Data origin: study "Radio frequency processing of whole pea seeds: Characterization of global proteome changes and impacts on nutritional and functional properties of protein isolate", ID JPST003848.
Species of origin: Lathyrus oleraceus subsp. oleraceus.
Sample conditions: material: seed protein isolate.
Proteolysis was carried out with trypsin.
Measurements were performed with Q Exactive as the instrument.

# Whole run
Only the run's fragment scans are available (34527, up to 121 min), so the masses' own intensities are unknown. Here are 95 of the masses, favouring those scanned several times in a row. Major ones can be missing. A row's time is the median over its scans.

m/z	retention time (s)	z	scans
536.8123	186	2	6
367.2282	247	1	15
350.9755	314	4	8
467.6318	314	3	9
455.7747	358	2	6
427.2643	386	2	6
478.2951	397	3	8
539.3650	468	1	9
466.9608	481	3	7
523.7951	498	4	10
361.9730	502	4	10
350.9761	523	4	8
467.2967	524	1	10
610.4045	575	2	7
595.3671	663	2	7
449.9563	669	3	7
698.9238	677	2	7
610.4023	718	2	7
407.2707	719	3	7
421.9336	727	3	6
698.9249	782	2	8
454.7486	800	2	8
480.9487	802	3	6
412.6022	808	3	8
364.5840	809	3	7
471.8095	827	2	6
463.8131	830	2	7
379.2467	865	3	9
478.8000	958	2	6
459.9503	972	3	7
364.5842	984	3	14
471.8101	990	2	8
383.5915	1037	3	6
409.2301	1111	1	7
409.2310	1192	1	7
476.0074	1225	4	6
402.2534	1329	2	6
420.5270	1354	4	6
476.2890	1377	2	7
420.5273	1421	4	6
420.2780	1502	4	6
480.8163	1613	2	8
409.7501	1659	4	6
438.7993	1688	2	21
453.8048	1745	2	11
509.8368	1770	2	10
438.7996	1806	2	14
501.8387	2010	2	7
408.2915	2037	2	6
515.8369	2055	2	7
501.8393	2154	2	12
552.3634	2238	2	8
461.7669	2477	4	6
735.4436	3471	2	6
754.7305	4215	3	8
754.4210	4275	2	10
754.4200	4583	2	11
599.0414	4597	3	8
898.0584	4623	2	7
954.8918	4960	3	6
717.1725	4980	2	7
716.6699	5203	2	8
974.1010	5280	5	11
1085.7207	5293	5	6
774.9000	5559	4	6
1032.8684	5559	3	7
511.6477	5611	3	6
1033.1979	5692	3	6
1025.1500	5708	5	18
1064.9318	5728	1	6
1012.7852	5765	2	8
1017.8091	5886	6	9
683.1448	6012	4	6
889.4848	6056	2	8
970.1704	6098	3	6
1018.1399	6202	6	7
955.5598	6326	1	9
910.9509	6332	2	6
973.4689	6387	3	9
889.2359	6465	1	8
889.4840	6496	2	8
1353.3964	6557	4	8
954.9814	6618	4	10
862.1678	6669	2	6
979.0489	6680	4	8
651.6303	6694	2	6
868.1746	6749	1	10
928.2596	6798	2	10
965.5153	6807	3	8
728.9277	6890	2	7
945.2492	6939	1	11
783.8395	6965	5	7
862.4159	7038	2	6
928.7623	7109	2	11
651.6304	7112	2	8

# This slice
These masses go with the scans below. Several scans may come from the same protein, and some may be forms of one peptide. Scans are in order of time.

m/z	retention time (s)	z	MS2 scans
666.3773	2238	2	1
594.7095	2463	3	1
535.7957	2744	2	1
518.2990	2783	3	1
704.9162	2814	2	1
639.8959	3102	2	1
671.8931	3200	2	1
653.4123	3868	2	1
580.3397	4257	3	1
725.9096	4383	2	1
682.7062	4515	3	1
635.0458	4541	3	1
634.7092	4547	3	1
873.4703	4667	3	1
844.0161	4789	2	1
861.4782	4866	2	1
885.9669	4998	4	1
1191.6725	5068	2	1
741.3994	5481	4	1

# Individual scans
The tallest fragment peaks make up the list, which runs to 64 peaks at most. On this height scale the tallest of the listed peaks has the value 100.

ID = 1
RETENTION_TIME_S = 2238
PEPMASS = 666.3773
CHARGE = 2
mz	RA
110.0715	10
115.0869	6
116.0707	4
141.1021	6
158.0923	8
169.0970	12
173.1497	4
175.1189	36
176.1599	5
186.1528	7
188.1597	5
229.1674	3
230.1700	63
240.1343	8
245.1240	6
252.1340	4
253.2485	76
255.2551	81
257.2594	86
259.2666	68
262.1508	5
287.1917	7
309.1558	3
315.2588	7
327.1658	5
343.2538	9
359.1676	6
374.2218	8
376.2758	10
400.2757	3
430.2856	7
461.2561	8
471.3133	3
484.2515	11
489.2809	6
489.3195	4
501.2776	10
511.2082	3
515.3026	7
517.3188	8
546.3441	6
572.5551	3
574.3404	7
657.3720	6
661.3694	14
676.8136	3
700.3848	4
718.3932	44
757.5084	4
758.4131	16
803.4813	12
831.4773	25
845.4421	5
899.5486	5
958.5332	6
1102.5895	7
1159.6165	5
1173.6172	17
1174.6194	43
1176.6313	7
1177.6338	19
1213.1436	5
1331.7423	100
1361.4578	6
Possible peptides:
- (tmt)-GSSLSGIPAASR 0.99
Marked peaks:
- 1331.7423: p
- 230.1700: tag ion
- 718.3932: b6
- 175.1189: y1
- 831.4773: b7
- 758.4131: y8
- 661.3694: b5
- 803.4813: a7
- 484.2515: y5-NH3
- 501.2776: y5
- 461.2561: b3
- 374.2218: b2
- 158.0923: y1-NH3
- 240.1343: int. PAA
- 287.1917: b1
- 574.3404: b4
- 657.3720: p-H2O++
- 958.5332: y10
- 245.1240: y2-NH3
- 546.3441: a4
- 327.1658: int. PAAS
- 262.1508: y2
- 700.3848: b6-H2O

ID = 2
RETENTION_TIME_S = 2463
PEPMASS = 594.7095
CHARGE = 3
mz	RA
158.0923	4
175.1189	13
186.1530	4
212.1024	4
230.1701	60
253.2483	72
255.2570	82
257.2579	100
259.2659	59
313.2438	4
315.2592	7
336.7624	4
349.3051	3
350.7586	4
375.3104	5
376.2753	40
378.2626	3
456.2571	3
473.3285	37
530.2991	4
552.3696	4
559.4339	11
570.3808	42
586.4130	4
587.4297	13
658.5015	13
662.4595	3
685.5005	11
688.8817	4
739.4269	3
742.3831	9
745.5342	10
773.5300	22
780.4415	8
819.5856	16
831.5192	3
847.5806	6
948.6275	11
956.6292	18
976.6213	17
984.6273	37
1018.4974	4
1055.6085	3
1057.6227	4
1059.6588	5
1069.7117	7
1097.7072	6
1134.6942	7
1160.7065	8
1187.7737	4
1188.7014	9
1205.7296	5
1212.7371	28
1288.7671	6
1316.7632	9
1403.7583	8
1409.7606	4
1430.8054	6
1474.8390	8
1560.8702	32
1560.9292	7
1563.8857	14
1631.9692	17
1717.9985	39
Possible peptides:
- (tmt)-K(tmt)VSPNIDPPK(tmt) 0.99
Marked peaks:
- 230.1701: tag ion
- 570.3808: y3
- 376.2753: y1
- 473.3285: y2
- 984.6273: b5
- 1212.7371: b7
- 773.5300: b3
- 956.6292: a5
- 587.4297: b1
- 658.5015: a2
- 559.4339: a1
- 745.5342: a3
- 1069.7117: a6
- 1097.7072: b6
- 552.3696: y3-H2O
- 378.2626: b3-H2O++

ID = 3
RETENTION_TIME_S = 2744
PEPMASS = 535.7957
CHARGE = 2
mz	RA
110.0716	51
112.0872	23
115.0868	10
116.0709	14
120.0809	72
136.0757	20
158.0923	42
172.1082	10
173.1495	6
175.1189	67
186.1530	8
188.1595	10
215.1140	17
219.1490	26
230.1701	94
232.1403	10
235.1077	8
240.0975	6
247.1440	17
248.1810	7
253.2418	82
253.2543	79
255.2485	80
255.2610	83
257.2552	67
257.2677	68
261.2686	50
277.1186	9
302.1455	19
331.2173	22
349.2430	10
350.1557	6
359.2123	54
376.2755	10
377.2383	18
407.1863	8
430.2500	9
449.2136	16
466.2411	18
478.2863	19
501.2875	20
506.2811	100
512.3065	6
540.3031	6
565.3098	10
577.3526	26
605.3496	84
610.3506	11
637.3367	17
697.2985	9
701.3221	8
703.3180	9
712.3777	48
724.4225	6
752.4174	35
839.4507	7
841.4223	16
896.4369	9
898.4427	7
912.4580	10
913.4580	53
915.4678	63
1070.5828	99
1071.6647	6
Possible peptides:
- (tmt)-EFVFSGR 0.99
Marked peaks:
- 506.2811: b2
- 1070.5828: p
- 230.1701: tag ion
- 605.3496: b3
- 120.0809: imm F
- 175.1189: y1
- 359.2123: b1
- 712.3777: y6
- 158.0923: y1-NH3
- 752.4174: b4
- 577.3526: a3
- 112.0872: imm R-NH3
- 331.2173: a1
- 478.2863: a2
- 302.1455: y3-NH3
- 466.2411: y4
- 215.1140: y2-NH3
- 449.2136: y4-NH3
- 232.1403: y2
- 565.3098: y5
- 839.4507: b5
- 724.4225: a4

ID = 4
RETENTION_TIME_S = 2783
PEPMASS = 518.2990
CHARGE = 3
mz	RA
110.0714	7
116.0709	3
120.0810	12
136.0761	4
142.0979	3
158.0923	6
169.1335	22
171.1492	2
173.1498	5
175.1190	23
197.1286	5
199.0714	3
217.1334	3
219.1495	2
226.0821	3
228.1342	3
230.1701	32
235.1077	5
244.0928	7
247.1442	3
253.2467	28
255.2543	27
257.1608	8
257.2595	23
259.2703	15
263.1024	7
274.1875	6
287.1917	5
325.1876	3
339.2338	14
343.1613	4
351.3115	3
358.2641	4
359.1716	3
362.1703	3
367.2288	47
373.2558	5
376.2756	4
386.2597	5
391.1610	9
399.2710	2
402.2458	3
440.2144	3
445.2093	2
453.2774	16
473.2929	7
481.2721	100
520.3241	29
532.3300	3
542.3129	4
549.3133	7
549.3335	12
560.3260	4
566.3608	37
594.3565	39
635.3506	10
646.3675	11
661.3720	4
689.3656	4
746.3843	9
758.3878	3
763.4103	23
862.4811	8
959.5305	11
Possible peptides:
- (tmt)-HNLPVQDFVVR 0.99
Marked peaks:
- 481.2721: b2
- 367.2288: b1
- 594.3565: b3
- 566.3608: a3
- 230.1701: tag ion
- 520.3241: y4
- 175.1190: y1
- 763.4103: y6
- 169.1335: int. PV-CO
- 453.2774: a2
- 339.2338: a1
- 120.0810: imm F
- 959.5305: y8
- 635.3506: y5
- 746.3843: y6-NH3
- 391.1610: int. QDF
- 862.4811: y7
- 257.1608: y2-NH3
- 244.0928: int. QD
- 263.1024: int. DF
- 110.0714: imm H
- 274.1875: y2
- 158.0923: y1-NH3
- 197.1286: int. PV
- 373.2558: y3
- 235.1077: int. DF-CO
- 343.1613: int. VQD
- 325.1876: int. NLP
- 247.1442: int. FV
- 362.1703: int. DFV
- 440.2144: int. PVQD
- 228.1342: int. NL
- 219.1495: int. FV-CO
Apparently also in the isolation window: (tmt)-GVSSESEPFNLR [z=3] - b2 386.2597, y3 402.2458, b3 473.2929, y4 549.3133, b4 560.3260, y5 646.3675, b5 689.3656

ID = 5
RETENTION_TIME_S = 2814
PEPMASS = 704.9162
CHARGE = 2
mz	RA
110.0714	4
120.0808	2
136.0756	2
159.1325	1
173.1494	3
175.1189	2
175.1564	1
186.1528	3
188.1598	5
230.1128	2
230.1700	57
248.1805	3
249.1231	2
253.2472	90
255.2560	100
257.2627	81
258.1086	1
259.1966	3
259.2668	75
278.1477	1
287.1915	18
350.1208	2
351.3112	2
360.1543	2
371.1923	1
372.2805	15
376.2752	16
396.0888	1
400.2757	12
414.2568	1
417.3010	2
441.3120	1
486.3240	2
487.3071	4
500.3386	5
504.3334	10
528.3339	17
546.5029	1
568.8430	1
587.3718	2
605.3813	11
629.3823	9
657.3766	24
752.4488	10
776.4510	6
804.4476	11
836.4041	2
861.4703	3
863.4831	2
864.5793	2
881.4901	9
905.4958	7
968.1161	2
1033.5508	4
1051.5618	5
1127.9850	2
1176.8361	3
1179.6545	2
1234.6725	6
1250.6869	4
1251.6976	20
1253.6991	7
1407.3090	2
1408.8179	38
Possible peptides:
- (tmt)-GLQEFTQK(tmt) 0.99
Marked peaks:
- 230.1700: tag ion
- 1408.8179: p
- 657.3766: b4
- 287.1915: b1
- 528.3339: b3
- 376.2752: y1
- 372.2805: a2
- 400.2757: b2
- 804.4476: b5
- 605.3813: y3
- 752.4488: y4
- 504.3334: y2
- 629.3823: a4
- 881.4901: y5
- 905.4958: b6
- 776.4510: a5
- 500.3386: a3
- 1033.5508: b7
- 487.3071: y2-NH3
- 259.1966: a1
- 120.0808: imm F
- 863.4831: y5-H2O
- 486.3240: y2-H2O
- 587.3718: y3-H2O
- 371.1923: int. LQE

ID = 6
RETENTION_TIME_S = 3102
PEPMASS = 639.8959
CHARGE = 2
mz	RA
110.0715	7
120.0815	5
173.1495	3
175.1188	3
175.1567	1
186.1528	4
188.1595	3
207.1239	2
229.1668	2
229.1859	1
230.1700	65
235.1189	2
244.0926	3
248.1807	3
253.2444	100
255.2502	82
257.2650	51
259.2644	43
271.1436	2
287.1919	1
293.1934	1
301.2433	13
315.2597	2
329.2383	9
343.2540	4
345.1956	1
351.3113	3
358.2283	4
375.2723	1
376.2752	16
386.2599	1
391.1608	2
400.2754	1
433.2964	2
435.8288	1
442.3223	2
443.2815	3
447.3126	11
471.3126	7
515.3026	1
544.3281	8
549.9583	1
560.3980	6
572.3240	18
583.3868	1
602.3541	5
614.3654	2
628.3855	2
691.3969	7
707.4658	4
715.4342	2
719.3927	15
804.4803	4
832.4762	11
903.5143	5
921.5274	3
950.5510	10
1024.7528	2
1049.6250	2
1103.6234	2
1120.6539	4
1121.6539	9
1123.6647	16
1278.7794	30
Possible peptides:
- (tmt)-VGGEFLAK(tmt) 0.99
Marked peaks:
- 230.1700: tag ion
- 1278.7794: p
- 572.3240: b4
- 376.2752: y1
- 719.3927: b5
- 301.2433: a1
- 832.4762: b6
- 447.3126: y2
- 950.5510: y7
- 329.2383: b1
- 544.3281: a4
- 691.3969: a5
- 560.3980: y3
- 120.0815: imm F
- 903.5143: b7
- 707.4658: y4
- 804.4803: a6
- 443.2815: b3
- 386.2599: b2

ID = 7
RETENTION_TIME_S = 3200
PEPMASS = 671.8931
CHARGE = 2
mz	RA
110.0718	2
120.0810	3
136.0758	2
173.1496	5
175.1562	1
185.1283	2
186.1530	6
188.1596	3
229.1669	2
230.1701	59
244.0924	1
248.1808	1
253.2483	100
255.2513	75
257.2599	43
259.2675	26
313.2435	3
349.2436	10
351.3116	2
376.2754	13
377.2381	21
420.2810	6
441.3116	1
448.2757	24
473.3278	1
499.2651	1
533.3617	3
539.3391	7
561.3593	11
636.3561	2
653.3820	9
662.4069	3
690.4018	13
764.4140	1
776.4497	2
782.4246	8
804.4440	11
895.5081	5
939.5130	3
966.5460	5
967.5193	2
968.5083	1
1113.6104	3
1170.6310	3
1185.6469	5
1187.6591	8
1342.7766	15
Possible peptides:
- (tmt)-FALENYK(tmt) 0.99
Marked peaks:
- 230.1701: tag ion
- 448.2757: b2
- 377.2381: b1
- 1342.7766: p
- 376.2754: y1
- 690.4018: b4
- 561.3593: b3
- 804.4440: b5
- 349.2436: a1
- 653.3820: y3
- 782.4246: y4
- 539.3391: y2
- 420.2810: a2
- 895.5081: y5
- 966.5460: y6
- 533.3617: a3
- 662.4069: a4
- 120.0810: imm F
- 776.4497: a5
- 136.0758: imm Y
- 636.3561: y3-NH3
- 764.4140: y4-H2O

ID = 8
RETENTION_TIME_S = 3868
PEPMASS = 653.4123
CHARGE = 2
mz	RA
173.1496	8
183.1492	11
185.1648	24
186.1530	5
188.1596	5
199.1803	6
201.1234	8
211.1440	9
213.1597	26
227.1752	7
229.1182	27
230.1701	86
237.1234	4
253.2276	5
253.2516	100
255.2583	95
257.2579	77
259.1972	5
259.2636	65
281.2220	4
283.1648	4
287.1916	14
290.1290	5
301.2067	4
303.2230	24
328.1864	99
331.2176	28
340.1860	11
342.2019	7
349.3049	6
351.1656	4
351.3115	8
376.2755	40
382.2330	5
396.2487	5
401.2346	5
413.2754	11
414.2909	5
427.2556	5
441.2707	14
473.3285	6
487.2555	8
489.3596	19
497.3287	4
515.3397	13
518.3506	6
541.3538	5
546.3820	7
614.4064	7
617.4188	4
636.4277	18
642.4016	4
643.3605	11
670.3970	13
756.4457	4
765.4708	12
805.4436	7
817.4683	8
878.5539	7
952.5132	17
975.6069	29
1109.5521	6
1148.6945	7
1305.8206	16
Possible peptides:
- (tmt)-TPLEFLK(tmt) 0.99
Marked peaks:
- 230.1701: tag ion
- 376.2755: y1
- 975.6069: y6
- 331.2176: b1
- 303.2230: a1
- 489.3596: y2
- 636.4277: y3
- 1305.8206: p
- 670.3970: b4
- 765.4708: y4
- 817.4683: b5
- 878.5539: y5
- 541.3538: b3
- 642.4016: a4

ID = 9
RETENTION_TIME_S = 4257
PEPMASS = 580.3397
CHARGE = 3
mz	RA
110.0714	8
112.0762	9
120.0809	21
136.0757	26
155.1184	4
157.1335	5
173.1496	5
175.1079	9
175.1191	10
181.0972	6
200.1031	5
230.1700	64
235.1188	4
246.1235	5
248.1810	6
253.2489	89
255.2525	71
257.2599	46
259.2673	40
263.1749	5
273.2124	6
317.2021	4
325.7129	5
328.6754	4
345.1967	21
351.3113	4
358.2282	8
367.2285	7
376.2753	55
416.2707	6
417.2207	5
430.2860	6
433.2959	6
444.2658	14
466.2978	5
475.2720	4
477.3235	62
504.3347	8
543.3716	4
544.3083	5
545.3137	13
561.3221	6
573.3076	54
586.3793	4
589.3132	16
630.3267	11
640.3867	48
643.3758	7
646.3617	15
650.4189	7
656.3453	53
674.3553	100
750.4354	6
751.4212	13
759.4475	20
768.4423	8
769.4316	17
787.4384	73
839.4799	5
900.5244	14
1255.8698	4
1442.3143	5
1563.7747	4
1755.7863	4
Possible peptides:
- (tmt)-DVETLIAQYTK(tmt) 0.99
Marked peaks:
- 674.3553: b4
- 787.4384: b5
- 230.1700: tag ion
- 477.3235: y2
- 376.2753: y1
- 573.3076: b3
- 656.3453: b4-H2O
- 640.3867: y3
- 136.0757: imm Y
- 345.1967: b1
- 759.4475: a5
- 769.4316: b5-H2O
- 646.3617: a4
- 444.2658: b2
- 900.5244: b6
- 751.4212: y4-NH3
- 545.3137: a3
- 768.4423: y4
- 750.4354: y4-H2O
- 416.2707: a2
- 839.4799: y5
- 200.1031: int. AQ
- 317.2021: a1

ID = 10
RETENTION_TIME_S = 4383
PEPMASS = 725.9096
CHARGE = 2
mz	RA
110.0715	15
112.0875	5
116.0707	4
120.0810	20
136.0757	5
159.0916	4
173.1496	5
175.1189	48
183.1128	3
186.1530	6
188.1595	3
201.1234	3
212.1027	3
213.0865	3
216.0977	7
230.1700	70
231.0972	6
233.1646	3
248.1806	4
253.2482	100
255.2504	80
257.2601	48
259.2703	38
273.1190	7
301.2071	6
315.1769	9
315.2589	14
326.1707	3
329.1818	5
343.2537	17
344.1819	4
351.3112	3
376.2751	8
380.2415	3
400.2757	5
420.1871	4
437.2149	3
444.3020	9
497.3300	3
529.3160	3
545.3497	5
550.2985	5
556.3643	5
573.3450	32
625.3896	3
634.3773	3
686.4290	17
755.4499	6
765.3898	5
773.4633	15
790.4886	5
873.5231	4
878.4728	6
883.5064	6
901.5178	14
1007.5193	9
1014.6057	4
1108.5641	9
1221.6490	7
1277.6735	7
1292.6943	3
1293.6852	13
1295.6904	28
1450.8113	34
Possible peptides:
- (tmt)-LTEISQLFDR 0.99
Marked peaks:
- 230.1700: tag ion
- 175.1189: y1
- 1450.8113: p
- 573.3450: b3
- 120.0810: imm F
- 343.2537: b1
- 686.4290: b4
- 773.4633: b5
- 315.2589: a1
- 901.5178: b6
- 1108.5641: y9
- 1007.5193: y8
- 444.3020: b2
- 273.1190: y2-NH3
- 755.4499: b5-H2O
- 878.4728: y7
- 883.5064: b6-H2O
- 112.0875: imm R-NH3
- 545.3497: a3
- 329.1818: int. ISQ
- 765.3898: y6
- 550.2985: y4
- 420.1871: y3-NH3
- 873.5231: a6
- 344.1819: int. TEI
- 1014.6057: b7
- 437.2149: y3
- 326.1707: int. TEI-H2O

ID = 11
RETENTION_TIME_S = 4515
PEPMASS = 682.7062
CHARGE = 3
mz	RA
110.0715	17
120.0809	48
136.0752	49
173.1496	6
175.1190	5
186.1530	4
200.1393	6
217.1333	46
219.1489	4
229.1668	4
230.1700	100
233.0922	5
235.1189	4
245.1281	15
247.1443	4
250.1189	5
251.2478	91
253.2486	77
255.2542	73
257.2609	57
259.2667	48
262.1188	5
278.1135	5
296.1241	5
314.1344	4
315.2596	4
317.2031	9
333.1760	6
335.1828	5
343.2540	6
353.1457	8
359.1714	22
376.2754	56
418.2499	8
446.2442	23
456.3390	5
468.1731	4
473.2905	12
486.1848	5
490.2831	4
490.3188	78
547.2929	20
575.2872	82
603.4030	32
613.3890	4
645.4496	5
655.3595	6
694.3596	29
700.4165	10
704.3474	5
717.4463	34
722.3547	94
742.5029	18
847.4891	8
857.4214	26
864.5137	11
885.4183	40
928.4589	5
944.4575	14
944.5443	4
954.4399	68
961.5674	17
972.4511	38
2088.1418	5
Possible peptides:
- (tmt)-SEEFYSLPFNLNK(tmt) 0.99
Marked peaks:
- 230.1700: tag ion
- 722.3547: b4
- 575.2872: b3
- 490.3188: y2
- 954.4399: b6-H2O
- 376.2754: y1
- 136.0752: imm Y
- 120.0809: imm F
- 217.1333: int. PF-CO
- 885.4183: b5
- 972.4511: b6
- 717.4463: y4
- 603.4030: y3
- 694.3596: a4
- 857.4214: a5
- 446.2442: b2
- 359.1714: int. PFN
- 547.2929: a3
- 961.5674: y6
- 245.1281: int. PF
- 944.4575: a6
- 473.2905: y2-NH3
- 864.5137: y5
- 700.4165: y4-NH3
- 317.2031: b1
- 847.4891: y5-NH3
- 418.2499: a2
- 262.1188: int. FN
- 704.3474: b4-H2O
- 944.5443: y6-NH3

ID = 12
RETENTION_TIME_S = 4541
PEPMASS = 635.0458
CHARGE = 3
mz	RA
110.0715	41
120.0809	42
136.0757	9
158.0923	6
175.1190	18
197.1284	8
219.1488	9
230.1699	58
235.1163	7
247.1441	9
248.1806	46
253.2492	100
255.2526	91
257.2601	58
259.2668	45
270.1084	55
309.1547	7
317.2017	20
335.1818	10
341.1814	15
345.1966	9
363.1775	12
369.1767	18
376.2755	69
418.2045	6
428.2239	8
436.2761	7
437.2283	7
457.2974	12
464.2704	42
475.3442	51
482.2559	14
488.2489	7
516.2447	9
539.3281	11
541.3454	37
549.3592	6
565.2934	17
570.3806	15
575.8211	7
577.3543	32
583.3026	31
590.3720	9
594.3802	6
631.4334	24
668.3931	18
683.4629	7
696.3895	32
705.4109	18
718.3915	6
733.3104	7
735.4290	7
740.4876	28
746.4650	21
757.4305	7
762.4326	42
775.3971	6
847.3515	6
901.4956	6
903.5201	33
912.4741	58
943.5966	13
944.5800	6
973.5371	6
Possible peptides:
- (tmt)-DHTIFSLIDGVVK(tmt) with an M+1 precursor 0.99
Marked peaks:
- 376.2755: y1
- 912.4741: b6-H2O
- 230.1699: tag ion
- 475.3442: y2
- 120.0809: imm F
- 110.0715: imm H
- 696.3895: b4
- 583.3026: b3
- 631.4334: y4
- 746.4650: y5
- 317.2017: a1
- 668.3931: a4
- 565.2934: b3-H2O
- 482.2559: b2
- 345.1966: b1

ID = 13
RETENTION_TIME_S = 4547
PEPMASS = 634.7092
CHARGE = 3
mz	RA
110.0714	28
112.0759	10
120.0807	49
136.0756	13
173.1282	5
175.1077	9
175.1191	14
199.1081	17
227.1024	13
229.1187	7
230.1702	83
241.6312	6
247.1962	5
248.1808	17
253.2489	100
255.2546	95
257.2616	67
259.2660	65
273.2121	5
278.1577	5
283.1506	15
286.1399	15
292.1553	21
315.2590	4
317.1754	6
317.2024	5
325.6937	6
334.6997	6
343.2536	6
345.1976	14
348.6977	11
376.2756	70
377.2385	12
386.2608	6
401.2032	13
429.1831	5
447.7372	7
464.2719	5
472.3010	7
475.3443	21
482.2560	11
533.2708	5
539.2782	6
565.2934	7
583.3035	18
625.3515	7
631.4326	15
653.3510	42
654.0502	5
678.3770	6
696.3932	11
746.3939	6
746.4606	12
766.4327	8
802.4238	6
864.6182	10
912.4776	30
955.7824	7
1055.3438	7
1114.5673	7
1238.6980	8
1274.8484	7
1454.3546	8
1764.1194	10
Possible peptides:
- (tmt)-DHTIFSLIDGVVK(tmt) 0.99
Marked peaks:
- 230.1702: tag ion
- 376.2756: y1
- 120.0807: imm F
- 912.4776: b6-H2O
- 110.0714: imm H
- 292.1553: b3++
- 475.3443: y2
- 583.3035: b3
- 283.1506: b3-H2O++
- 286.1399: int. IDG
- 631.4326: y4
- 345.1976: b1
- 746.4606: y5
- 696.3932: b4
- 348.6977: b4++
- 482.2560: b2
- 565.2934: b3-H2O
- 678.3770: b4-H2O
- 241.6312: b2++
- 317.2024: a1

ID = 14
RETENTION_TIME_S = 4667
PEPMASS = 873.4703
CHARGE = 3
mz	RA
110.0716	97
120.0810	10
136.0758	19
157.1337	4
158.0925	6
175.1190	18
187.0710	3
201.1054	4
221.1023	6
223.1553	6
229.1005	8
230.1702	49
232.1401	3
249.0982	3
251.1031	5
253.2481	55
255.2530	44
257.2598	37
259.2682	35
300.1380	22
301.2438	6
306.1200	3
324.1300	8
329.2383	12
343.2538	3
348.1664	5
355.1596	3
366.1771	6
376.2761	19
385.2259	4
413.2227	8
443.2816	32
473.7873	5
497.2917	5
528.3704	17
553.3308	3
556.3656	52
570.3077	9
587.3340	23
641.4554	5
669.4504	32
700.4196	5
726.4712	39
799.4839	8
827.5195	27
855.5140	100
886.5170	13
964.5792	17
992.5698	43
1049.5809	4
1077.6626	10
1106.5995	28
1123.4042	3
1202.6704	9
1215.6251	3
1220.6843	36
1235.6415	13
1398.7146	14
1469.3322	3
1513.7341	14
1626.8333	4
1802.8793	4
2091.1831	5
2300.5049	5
Possible peptides:
- (tmt)-VNLIGEHIDYEGYSVLPMAIR 0.99
Marked peaks:
- 855.5140: b6
- 110.0716: imm H
- 556.3656: b3
- 230.1702: tag ion
- 992.5698: b7
- 726.4712: b5
- 1220.6843: b9
- 443.2816: b2
- 669.4504: b4
- 1106.5995: y10
- 827.5195: a6
- 587.3340: y5
- 300.1380: int. PMA
- 136.0758: imm Y
- 175.1190: y1
- 528.3704: a3
- 964.5792: a7
- 1398.7146: y12
- 1513.7341: y13
- 886.5170: y8
- 1235.6415: y11
- 329.2383: b1
- 1202.6704: b9-H2O
- 570.3077: y5-NH3
- 413.2227: int. LPMA
- 229.1005: int. PM
- 799.4839: y7
- 324.1300: int. GEH
- 301.2438: a1
- 366.1771: int. HID
- 158.0925: y1-NH3
- 700.4196: y6
- 641.4554: a4
- 251.1031: int. YS
- 1626.8333: y14
- 201.1054: int. PM-CO
- 1049.5809: y9
- 1802.8793: b14-NH3
- 306.1200: int. GEH-H2O
- 553.3308: b8++
- 187.0710: int. GE

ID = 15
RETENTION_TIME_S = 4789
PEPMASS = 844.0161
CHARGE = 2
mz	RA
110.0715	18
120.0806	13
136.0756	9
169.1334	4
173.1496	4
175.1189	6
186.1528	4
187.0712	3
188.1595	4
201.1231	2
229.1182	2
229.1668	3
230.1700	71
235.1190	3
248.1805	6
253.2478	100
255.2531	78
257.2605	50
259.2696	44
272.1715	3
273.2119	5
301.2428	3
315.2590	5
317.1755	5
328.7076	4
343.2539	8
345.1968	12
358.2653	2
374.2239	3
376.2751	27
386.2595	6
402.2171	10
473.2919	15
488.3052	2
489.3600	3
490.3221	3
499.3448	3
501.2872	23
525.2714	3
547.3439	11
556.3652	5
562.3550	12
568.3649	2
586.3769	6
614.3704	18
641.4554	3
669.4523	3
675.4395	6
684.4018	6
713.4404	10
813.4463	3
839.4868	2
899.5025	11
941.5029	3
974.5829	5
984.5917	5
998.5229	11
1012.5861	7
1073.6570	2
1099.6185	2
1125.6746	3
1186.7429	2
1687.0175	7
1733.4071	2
Possible peptides:
- (tmt)-DGVLVEGLLWK(tmt) 0.99
Marked peaks:
- 230.1700: tag ion
- 376.2751: y1
- 501.2872: b3
- 614.3704: b4
- 473.2919: a3
- 562.3550: y2
- 345.1968: b1
- 899.5025: b7
- 402.2171: b2
- 713.4404: b5
- 1012.5861: b8
- 1687.0175: p
- 675.4395: y3
- 586.3769: a4
- 984.5917: a8
- 974.5829: y6
- 1125.6746: b9
- 374.2239: a2
- 1186.7429: y8
- 1073.6570: y7
- 358.2653: y1-H2O

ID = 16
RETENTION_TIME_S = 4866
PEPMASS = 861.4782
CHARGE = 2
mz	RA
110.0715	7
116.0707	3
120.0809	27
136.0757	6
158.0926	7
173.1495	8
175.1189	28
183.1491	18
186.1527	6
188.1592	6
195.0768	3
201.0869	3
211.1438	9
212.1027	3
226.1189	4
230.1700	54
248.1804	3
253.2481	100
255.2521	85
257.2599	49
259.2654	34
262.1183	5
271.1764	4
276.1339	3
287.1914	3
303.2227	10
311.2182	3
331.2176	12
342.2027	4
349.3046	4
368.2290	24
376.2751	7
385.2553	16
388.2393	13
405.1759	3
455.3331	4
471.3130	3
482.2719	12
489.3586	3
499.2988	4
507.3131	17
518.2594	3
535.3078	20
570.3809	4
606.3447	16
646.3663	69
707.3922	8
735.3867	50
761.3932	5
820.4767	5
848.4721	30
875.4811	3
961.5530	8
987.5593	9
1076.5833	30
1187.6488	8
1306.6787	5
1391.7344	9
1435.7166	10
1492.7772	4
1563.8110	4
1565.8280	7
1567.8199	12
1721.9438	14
Possible peptides:
- (tmt)-TGFAELIDFNPIR 0.99
Marked peaks:
- 646.3663: y5
- 230.1700: tag ion
- 735.3867: b5
- 848.4721: b6
- 1076.5833: b8
- 175.1189: y1
- 120.0809: imm F
- 368.2290: y3-NH3
- 535.3078: b3
- 183.1491: int. PI-CO
- 507.3131: a3
- 385.2553: y3
- 606.3447: b4
- 1721.9438: p
- 388.2393: b2
- 331.2176: b1
- 482.2719: y4-NH3
- 303.2227: a1
- 987.5593: y8
- 211.1438: int. PI
- 1391.7344: y12
- 961.5530: b7
- 1187.6488: y10
- 707.3922: a5
- 158.0926: y1-NH3
- 820.4767: a6
- 262.1183: int. FN
- 761.3932: y6
- 342.2027: int. LID
- 499.2988: y4
- 271.1764: y2-NH3
- 201.0869: int. AE
- 212.1027: int. NP
- 405.1759: int. GFAE
- 276.1339: int. GFA

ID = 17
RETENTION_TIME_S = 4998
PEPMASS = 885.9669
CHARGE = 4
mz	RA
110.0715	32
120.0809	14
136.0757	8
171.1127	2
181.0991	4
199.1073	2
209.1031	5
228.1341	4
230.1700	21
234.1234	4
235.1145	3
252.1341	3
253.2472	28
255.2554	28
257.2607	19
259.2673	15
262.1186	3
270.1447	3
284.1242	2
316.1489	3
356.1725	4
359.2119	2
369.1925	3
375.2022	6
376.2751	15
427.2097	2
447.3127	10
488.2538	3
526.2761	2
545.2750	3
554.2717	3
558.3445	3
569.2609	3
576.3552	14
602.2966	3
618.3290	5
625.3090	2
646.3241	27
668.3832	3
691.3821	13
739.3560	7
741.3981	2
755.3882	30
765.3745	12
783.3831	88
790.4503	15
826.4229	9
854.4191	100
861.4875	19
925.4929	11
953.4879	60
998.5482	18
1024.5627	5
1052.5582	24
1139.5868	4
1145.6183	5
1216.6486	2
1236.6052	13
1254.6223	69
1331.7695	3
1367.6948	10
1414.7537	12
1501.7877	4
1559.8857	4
Possible peptides:
- (tmt)-EEGTHAVVSDLINFLNASPTAFHAVDEAK(tmt) 0.99
Marked peaks:
- 854.4191: b6
- 783.3831: b5
- 1254.6223: b10
- 953.4879: b7
- 110.0715: imm H
- 755.3882: a5
- 646.3241: b4
- 1052.5582: b8
- 230.1700: tag ion
- 861.4875: y6
- 998.5482: y7
- 376.2751: y1
- 790.4503: y5
- 120.0809: imm F
- 576.3552: y3
- 1236.6052: b10-H2O
- 691.3821: y4
- 1414.7537: y11
- 765.3745: b5-H2O
- 925.4929: a7
- 1367.6948: b11
- 447.3127: y2
- 826.4229: a6
- 375.2022: int. INF
- 1145.6183: y8
- 209.1031: int. HA
- 1024.5627: a8
- 618.3290: a4
- 181.0991: int. PT-H2O
- 234.1234: int. NF-CO
- 228.1341: int. IN
- 1501.7877: y12
- 356.1725: int. AFH
- 1139.5868: b9
- 262.1186: int. NF
- 545.2750: b3
- 488.2538: b2
- 252.1341: int. PTA-H2O
- 316.1489: int. SDL
- 270.1447: int. PTA
- 554.2717: int. PTAFH
- 558.3445: y3-H2O
- 171.1127: int. AV
- 359.2119: b1
- 427.2097: int. AFHA
- 1216.6486: y9
- 199.1073: int. PT
- 625.3090: int. PTAFHA

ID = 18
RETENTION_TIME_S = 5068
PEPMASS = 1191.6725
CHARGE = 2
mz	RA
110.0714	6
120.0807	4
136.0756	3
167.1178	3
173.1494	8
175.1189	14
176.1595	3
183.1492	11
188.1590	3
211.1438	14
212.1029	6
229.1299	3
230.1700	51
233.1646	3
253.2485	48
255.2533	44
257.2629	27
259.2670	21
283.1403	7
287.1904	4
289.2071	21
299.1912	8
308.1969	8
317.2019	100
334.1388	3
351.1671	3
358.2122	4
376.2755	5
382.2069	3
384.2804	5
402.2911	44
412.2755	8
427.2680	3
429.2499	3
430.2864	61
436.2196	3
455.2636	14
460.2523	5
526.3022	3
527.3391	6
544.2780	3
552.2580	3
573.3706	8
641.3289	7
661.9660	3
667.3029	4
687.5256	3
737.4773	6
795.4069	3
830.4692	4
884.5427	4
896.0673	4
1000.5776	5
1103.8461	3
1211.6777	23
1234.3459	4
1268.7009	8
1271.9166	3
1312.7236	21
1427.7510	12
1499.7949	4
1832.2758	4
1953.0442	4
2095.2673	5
Possible peptides:
- (tmt)-SLPPLFADTPNAVQELTIAR 0.99
Marked peaks:
- 317.2019: b1
- 430.2864: b2
- 230.1700: tag ion
- 402.2911: a2
- 1211.6777: y11
- 289.2071: a1
- 1312.7236: y12
- 211.1438: int. LP
- 455.2636: int. PPLF
- 175.1189: y1
- 1427.7510: y13
- 183.1492: int. LP-CO
- 308.1969: int. LPP
- 412.2755: b2-H2O
- 1268.7009: b10
- 573.3706: y5
- 283.1403: int. PNA
- 641.3289: int. PPLFAD
- 212.1029: int. PN
- 527.3391: b3
- 737.4773: b5
- 1000.5776: y9
- 358.2122: int. PLF
- 1953.0442: y18
- 120.0807: imm F
- 830.4692: y7
- 884.5427: b6
- 526.3022: int. PPLFA
- 229.1299: y2-NH3
- 382.2069: int. PNAV
- 334.1388: int. FAD
- 429.2499: int. PLFA
- 544.2780: int. PLFAD

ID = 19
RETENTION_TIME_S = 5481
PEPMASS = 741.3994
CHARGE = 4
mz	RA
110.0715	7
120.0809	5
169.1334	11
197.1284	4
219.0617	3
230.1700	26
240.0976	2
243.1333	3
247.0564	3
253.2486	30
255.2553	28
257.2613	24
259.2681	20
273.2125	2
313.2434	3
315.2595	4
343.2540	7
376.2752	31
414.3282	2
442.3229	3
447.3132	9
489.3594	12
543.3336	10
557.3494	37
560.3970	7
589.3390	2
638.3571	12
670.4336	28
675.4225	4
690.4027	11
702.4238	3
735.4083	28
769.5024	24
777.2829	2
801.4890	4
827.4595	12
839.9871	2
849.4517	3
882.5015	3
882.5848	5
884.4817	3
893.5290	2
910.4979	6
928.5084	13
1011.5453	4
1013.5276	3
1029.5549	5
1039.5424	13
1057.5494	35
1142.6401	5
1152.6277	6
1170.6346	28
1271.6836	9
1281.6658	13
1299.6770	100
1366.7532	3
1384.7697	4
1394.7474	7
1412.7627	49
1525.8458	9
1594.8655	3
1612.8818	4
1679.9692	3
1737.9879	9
Possible peptides:
- [+229.1629]-IAEFHTELELLSSTALENPC[+45.9877]IK[+229.1629] 0.90
Marked peaks:
- 1299.6770: b9
- 1412.7627: b10
- 1057.5494: b7
- 376.2752: y1
- 735.4083: y4
- 1170.6346: b8
- 230.1700: tag ion
- 928.5084: b6
- 1039.5424: b7-H2O
- 1281.6658: b9-H2O
- 489.3594: y2
- 827.4595: b5
- 638.3571: y3
- 690.4027: b4
- 543.3336: b3
- 1525.8458: b11
- 1271.6836: a9
- 343.2540: b1
- 1394.7474: b10-H2O
- 110.0715: imm H
- 1152.6277: b8-H2O
- 910.4979: b6-H2O
- 1142.6401: a8
- 120.0809: imm F
- 1029.5549: a7
- 1384.7697: a10
- 1612.8818: b12
- 315.2595: a1
- 243.1333: int. EL
- 849.4517: y5
- 1594.8655: b12-H2O
- 219.0617: int. PC[+45.9877]-CO
- 247.0564: int. PC[+45.9877]

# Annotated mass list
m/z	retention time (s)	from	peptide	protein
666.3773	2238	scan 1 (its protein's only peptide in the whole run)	(tmt)-GSSLSGIPAASR	GBF-interacting protein 1 N-terminal domain-containing protein (A0A9D4VKX4) (rests on one peptide)
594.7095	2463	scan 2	(tmt)-K(tmt)VSPNIDPPK(tmt)	ATP synthase subunit delta', mitochondrial (Q41000)
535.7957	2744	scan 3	(tmt)-EFVFSGR	Aspartyl aminopeptidase (A0A9D4WUR9)
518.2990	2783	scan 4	(tmt)-HNLPVQDFVVR	Aspartyl aminopeptidase (A0A9D4WUR9)
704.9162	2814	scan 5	(tmt)-GLQEFTQK(tmt)	ATP synthase subunit delta', mitochondrial (Q41000)
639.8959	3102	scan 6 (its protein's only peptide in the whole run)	(tmt)-VGGEFLAK(tmt)	Aspartate aminotransferase (A0A9D5ACJ8) (rests on one peptide)
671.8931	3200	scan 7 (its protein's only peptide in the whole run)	(tmt)-FALENYK(tmt)	Probable voltage-gated potassium channel subunit beta (A0A9D4W4P0) (rests on one peptide)
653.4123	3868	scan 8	(tmt)-TPLEFLK(tmt)	ATP synthase subunit delta', mitochondrial (Q41000)
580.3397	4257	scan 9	(tmt)-DVETLIAQYTK(tmt)	Signal peptidase complex subunit 2 (A0A9D5B9L4)
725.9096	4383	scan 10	(tmt)-LTEISQLFDR	a variant or close relative of 26S proteasome non-ATPase regulatory subunit 8 A (A0A9D5A2Z4)
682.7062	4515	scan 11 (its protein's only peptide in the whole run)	(tmt)-SEEFYSLPFNLNK(tmt)	Nucleobase-ascorbate transporter 6 (A0A9D4X9K3) (rests on one peptide)
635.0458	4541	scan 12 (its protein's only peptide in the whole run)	(tmt)-DHTIFSLIDGVVK(tmt) with an M+1 precursor	Large ribosomal subunit protein bL27c (A0A9D5AM20) (rests on one peptide)
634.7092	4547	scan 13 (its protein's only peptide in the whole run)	(tmt)-DHTIFSLIDGVVK(tmt)	Large ribosomal subunit protein bL27c (A0A9D5AM20) (rests on one peptide)
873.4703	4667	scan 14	(tmt)-VNLIGEHIDYEGYSVLPMAIR	Galactokinase (A0A9D5AQB7)
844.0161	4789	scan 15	(tmt)-DGVLVEGLLWK(tmt)	Signal peptidase complex subunit 2 (A0A9D5B9L4)
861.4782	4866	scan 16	(tmt)-TGFAELIDFNPIR	Galactokinase (A0A9D5AQB7)
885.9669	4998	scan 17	(tmt)-EEGTHAVVSDLINFLNASPTAFHAVDEAK(tmt)	Aspartyl aminopeptidase (A0A9D4WUR9)
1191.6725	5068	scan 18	(tmt)-SLPPLFADTPNAVQELTIAR	26S proteasome non-ATPase regulatory subunit 8 A (A0A9D5A2Z4)
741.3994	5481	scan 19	[+229.1629]-IAEFHTELELLSSTALENPC[+45.9877]IK[+229.1629]	26S proteasome non-ATPase regulatory subunit 8 A (A0A9D5A2Z4)

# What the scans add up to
- Scans 2, 5 and 8: 3 peptides of ATP synthase subunit delta', mitochondrial (Q41000). These scans cover residues 38-54 and 161-168 of its 197 residues.
- Scans 3, 4 and 17: 3 peptides of Aspartyl aminopeptidase (KIW84_054054, A0A9D4WUR9). These scans cover residues 4-32, 266-272 and 409-419 of its 487 residues.
- Scans 9 and 15: 2 peptides of Signal peptidase complex subunit 2 (KIW84_021167, A0A9D5B9L4). These scans cover residues 157-178 of its 184 residues.
- Scans 10, 18 and 19: 3 peptides of 26S proteasome non-ATPase regulatory subunit 8 A (KIW84_060552, A0A9D5A2Z4) or of its close relatives.
- Scans 14 and 16: 2 peptides of Galactokinase (KIW84_040829, A0A9D5AQB7). These scans cover residues 57-77 and 220-232 of its 497 residues.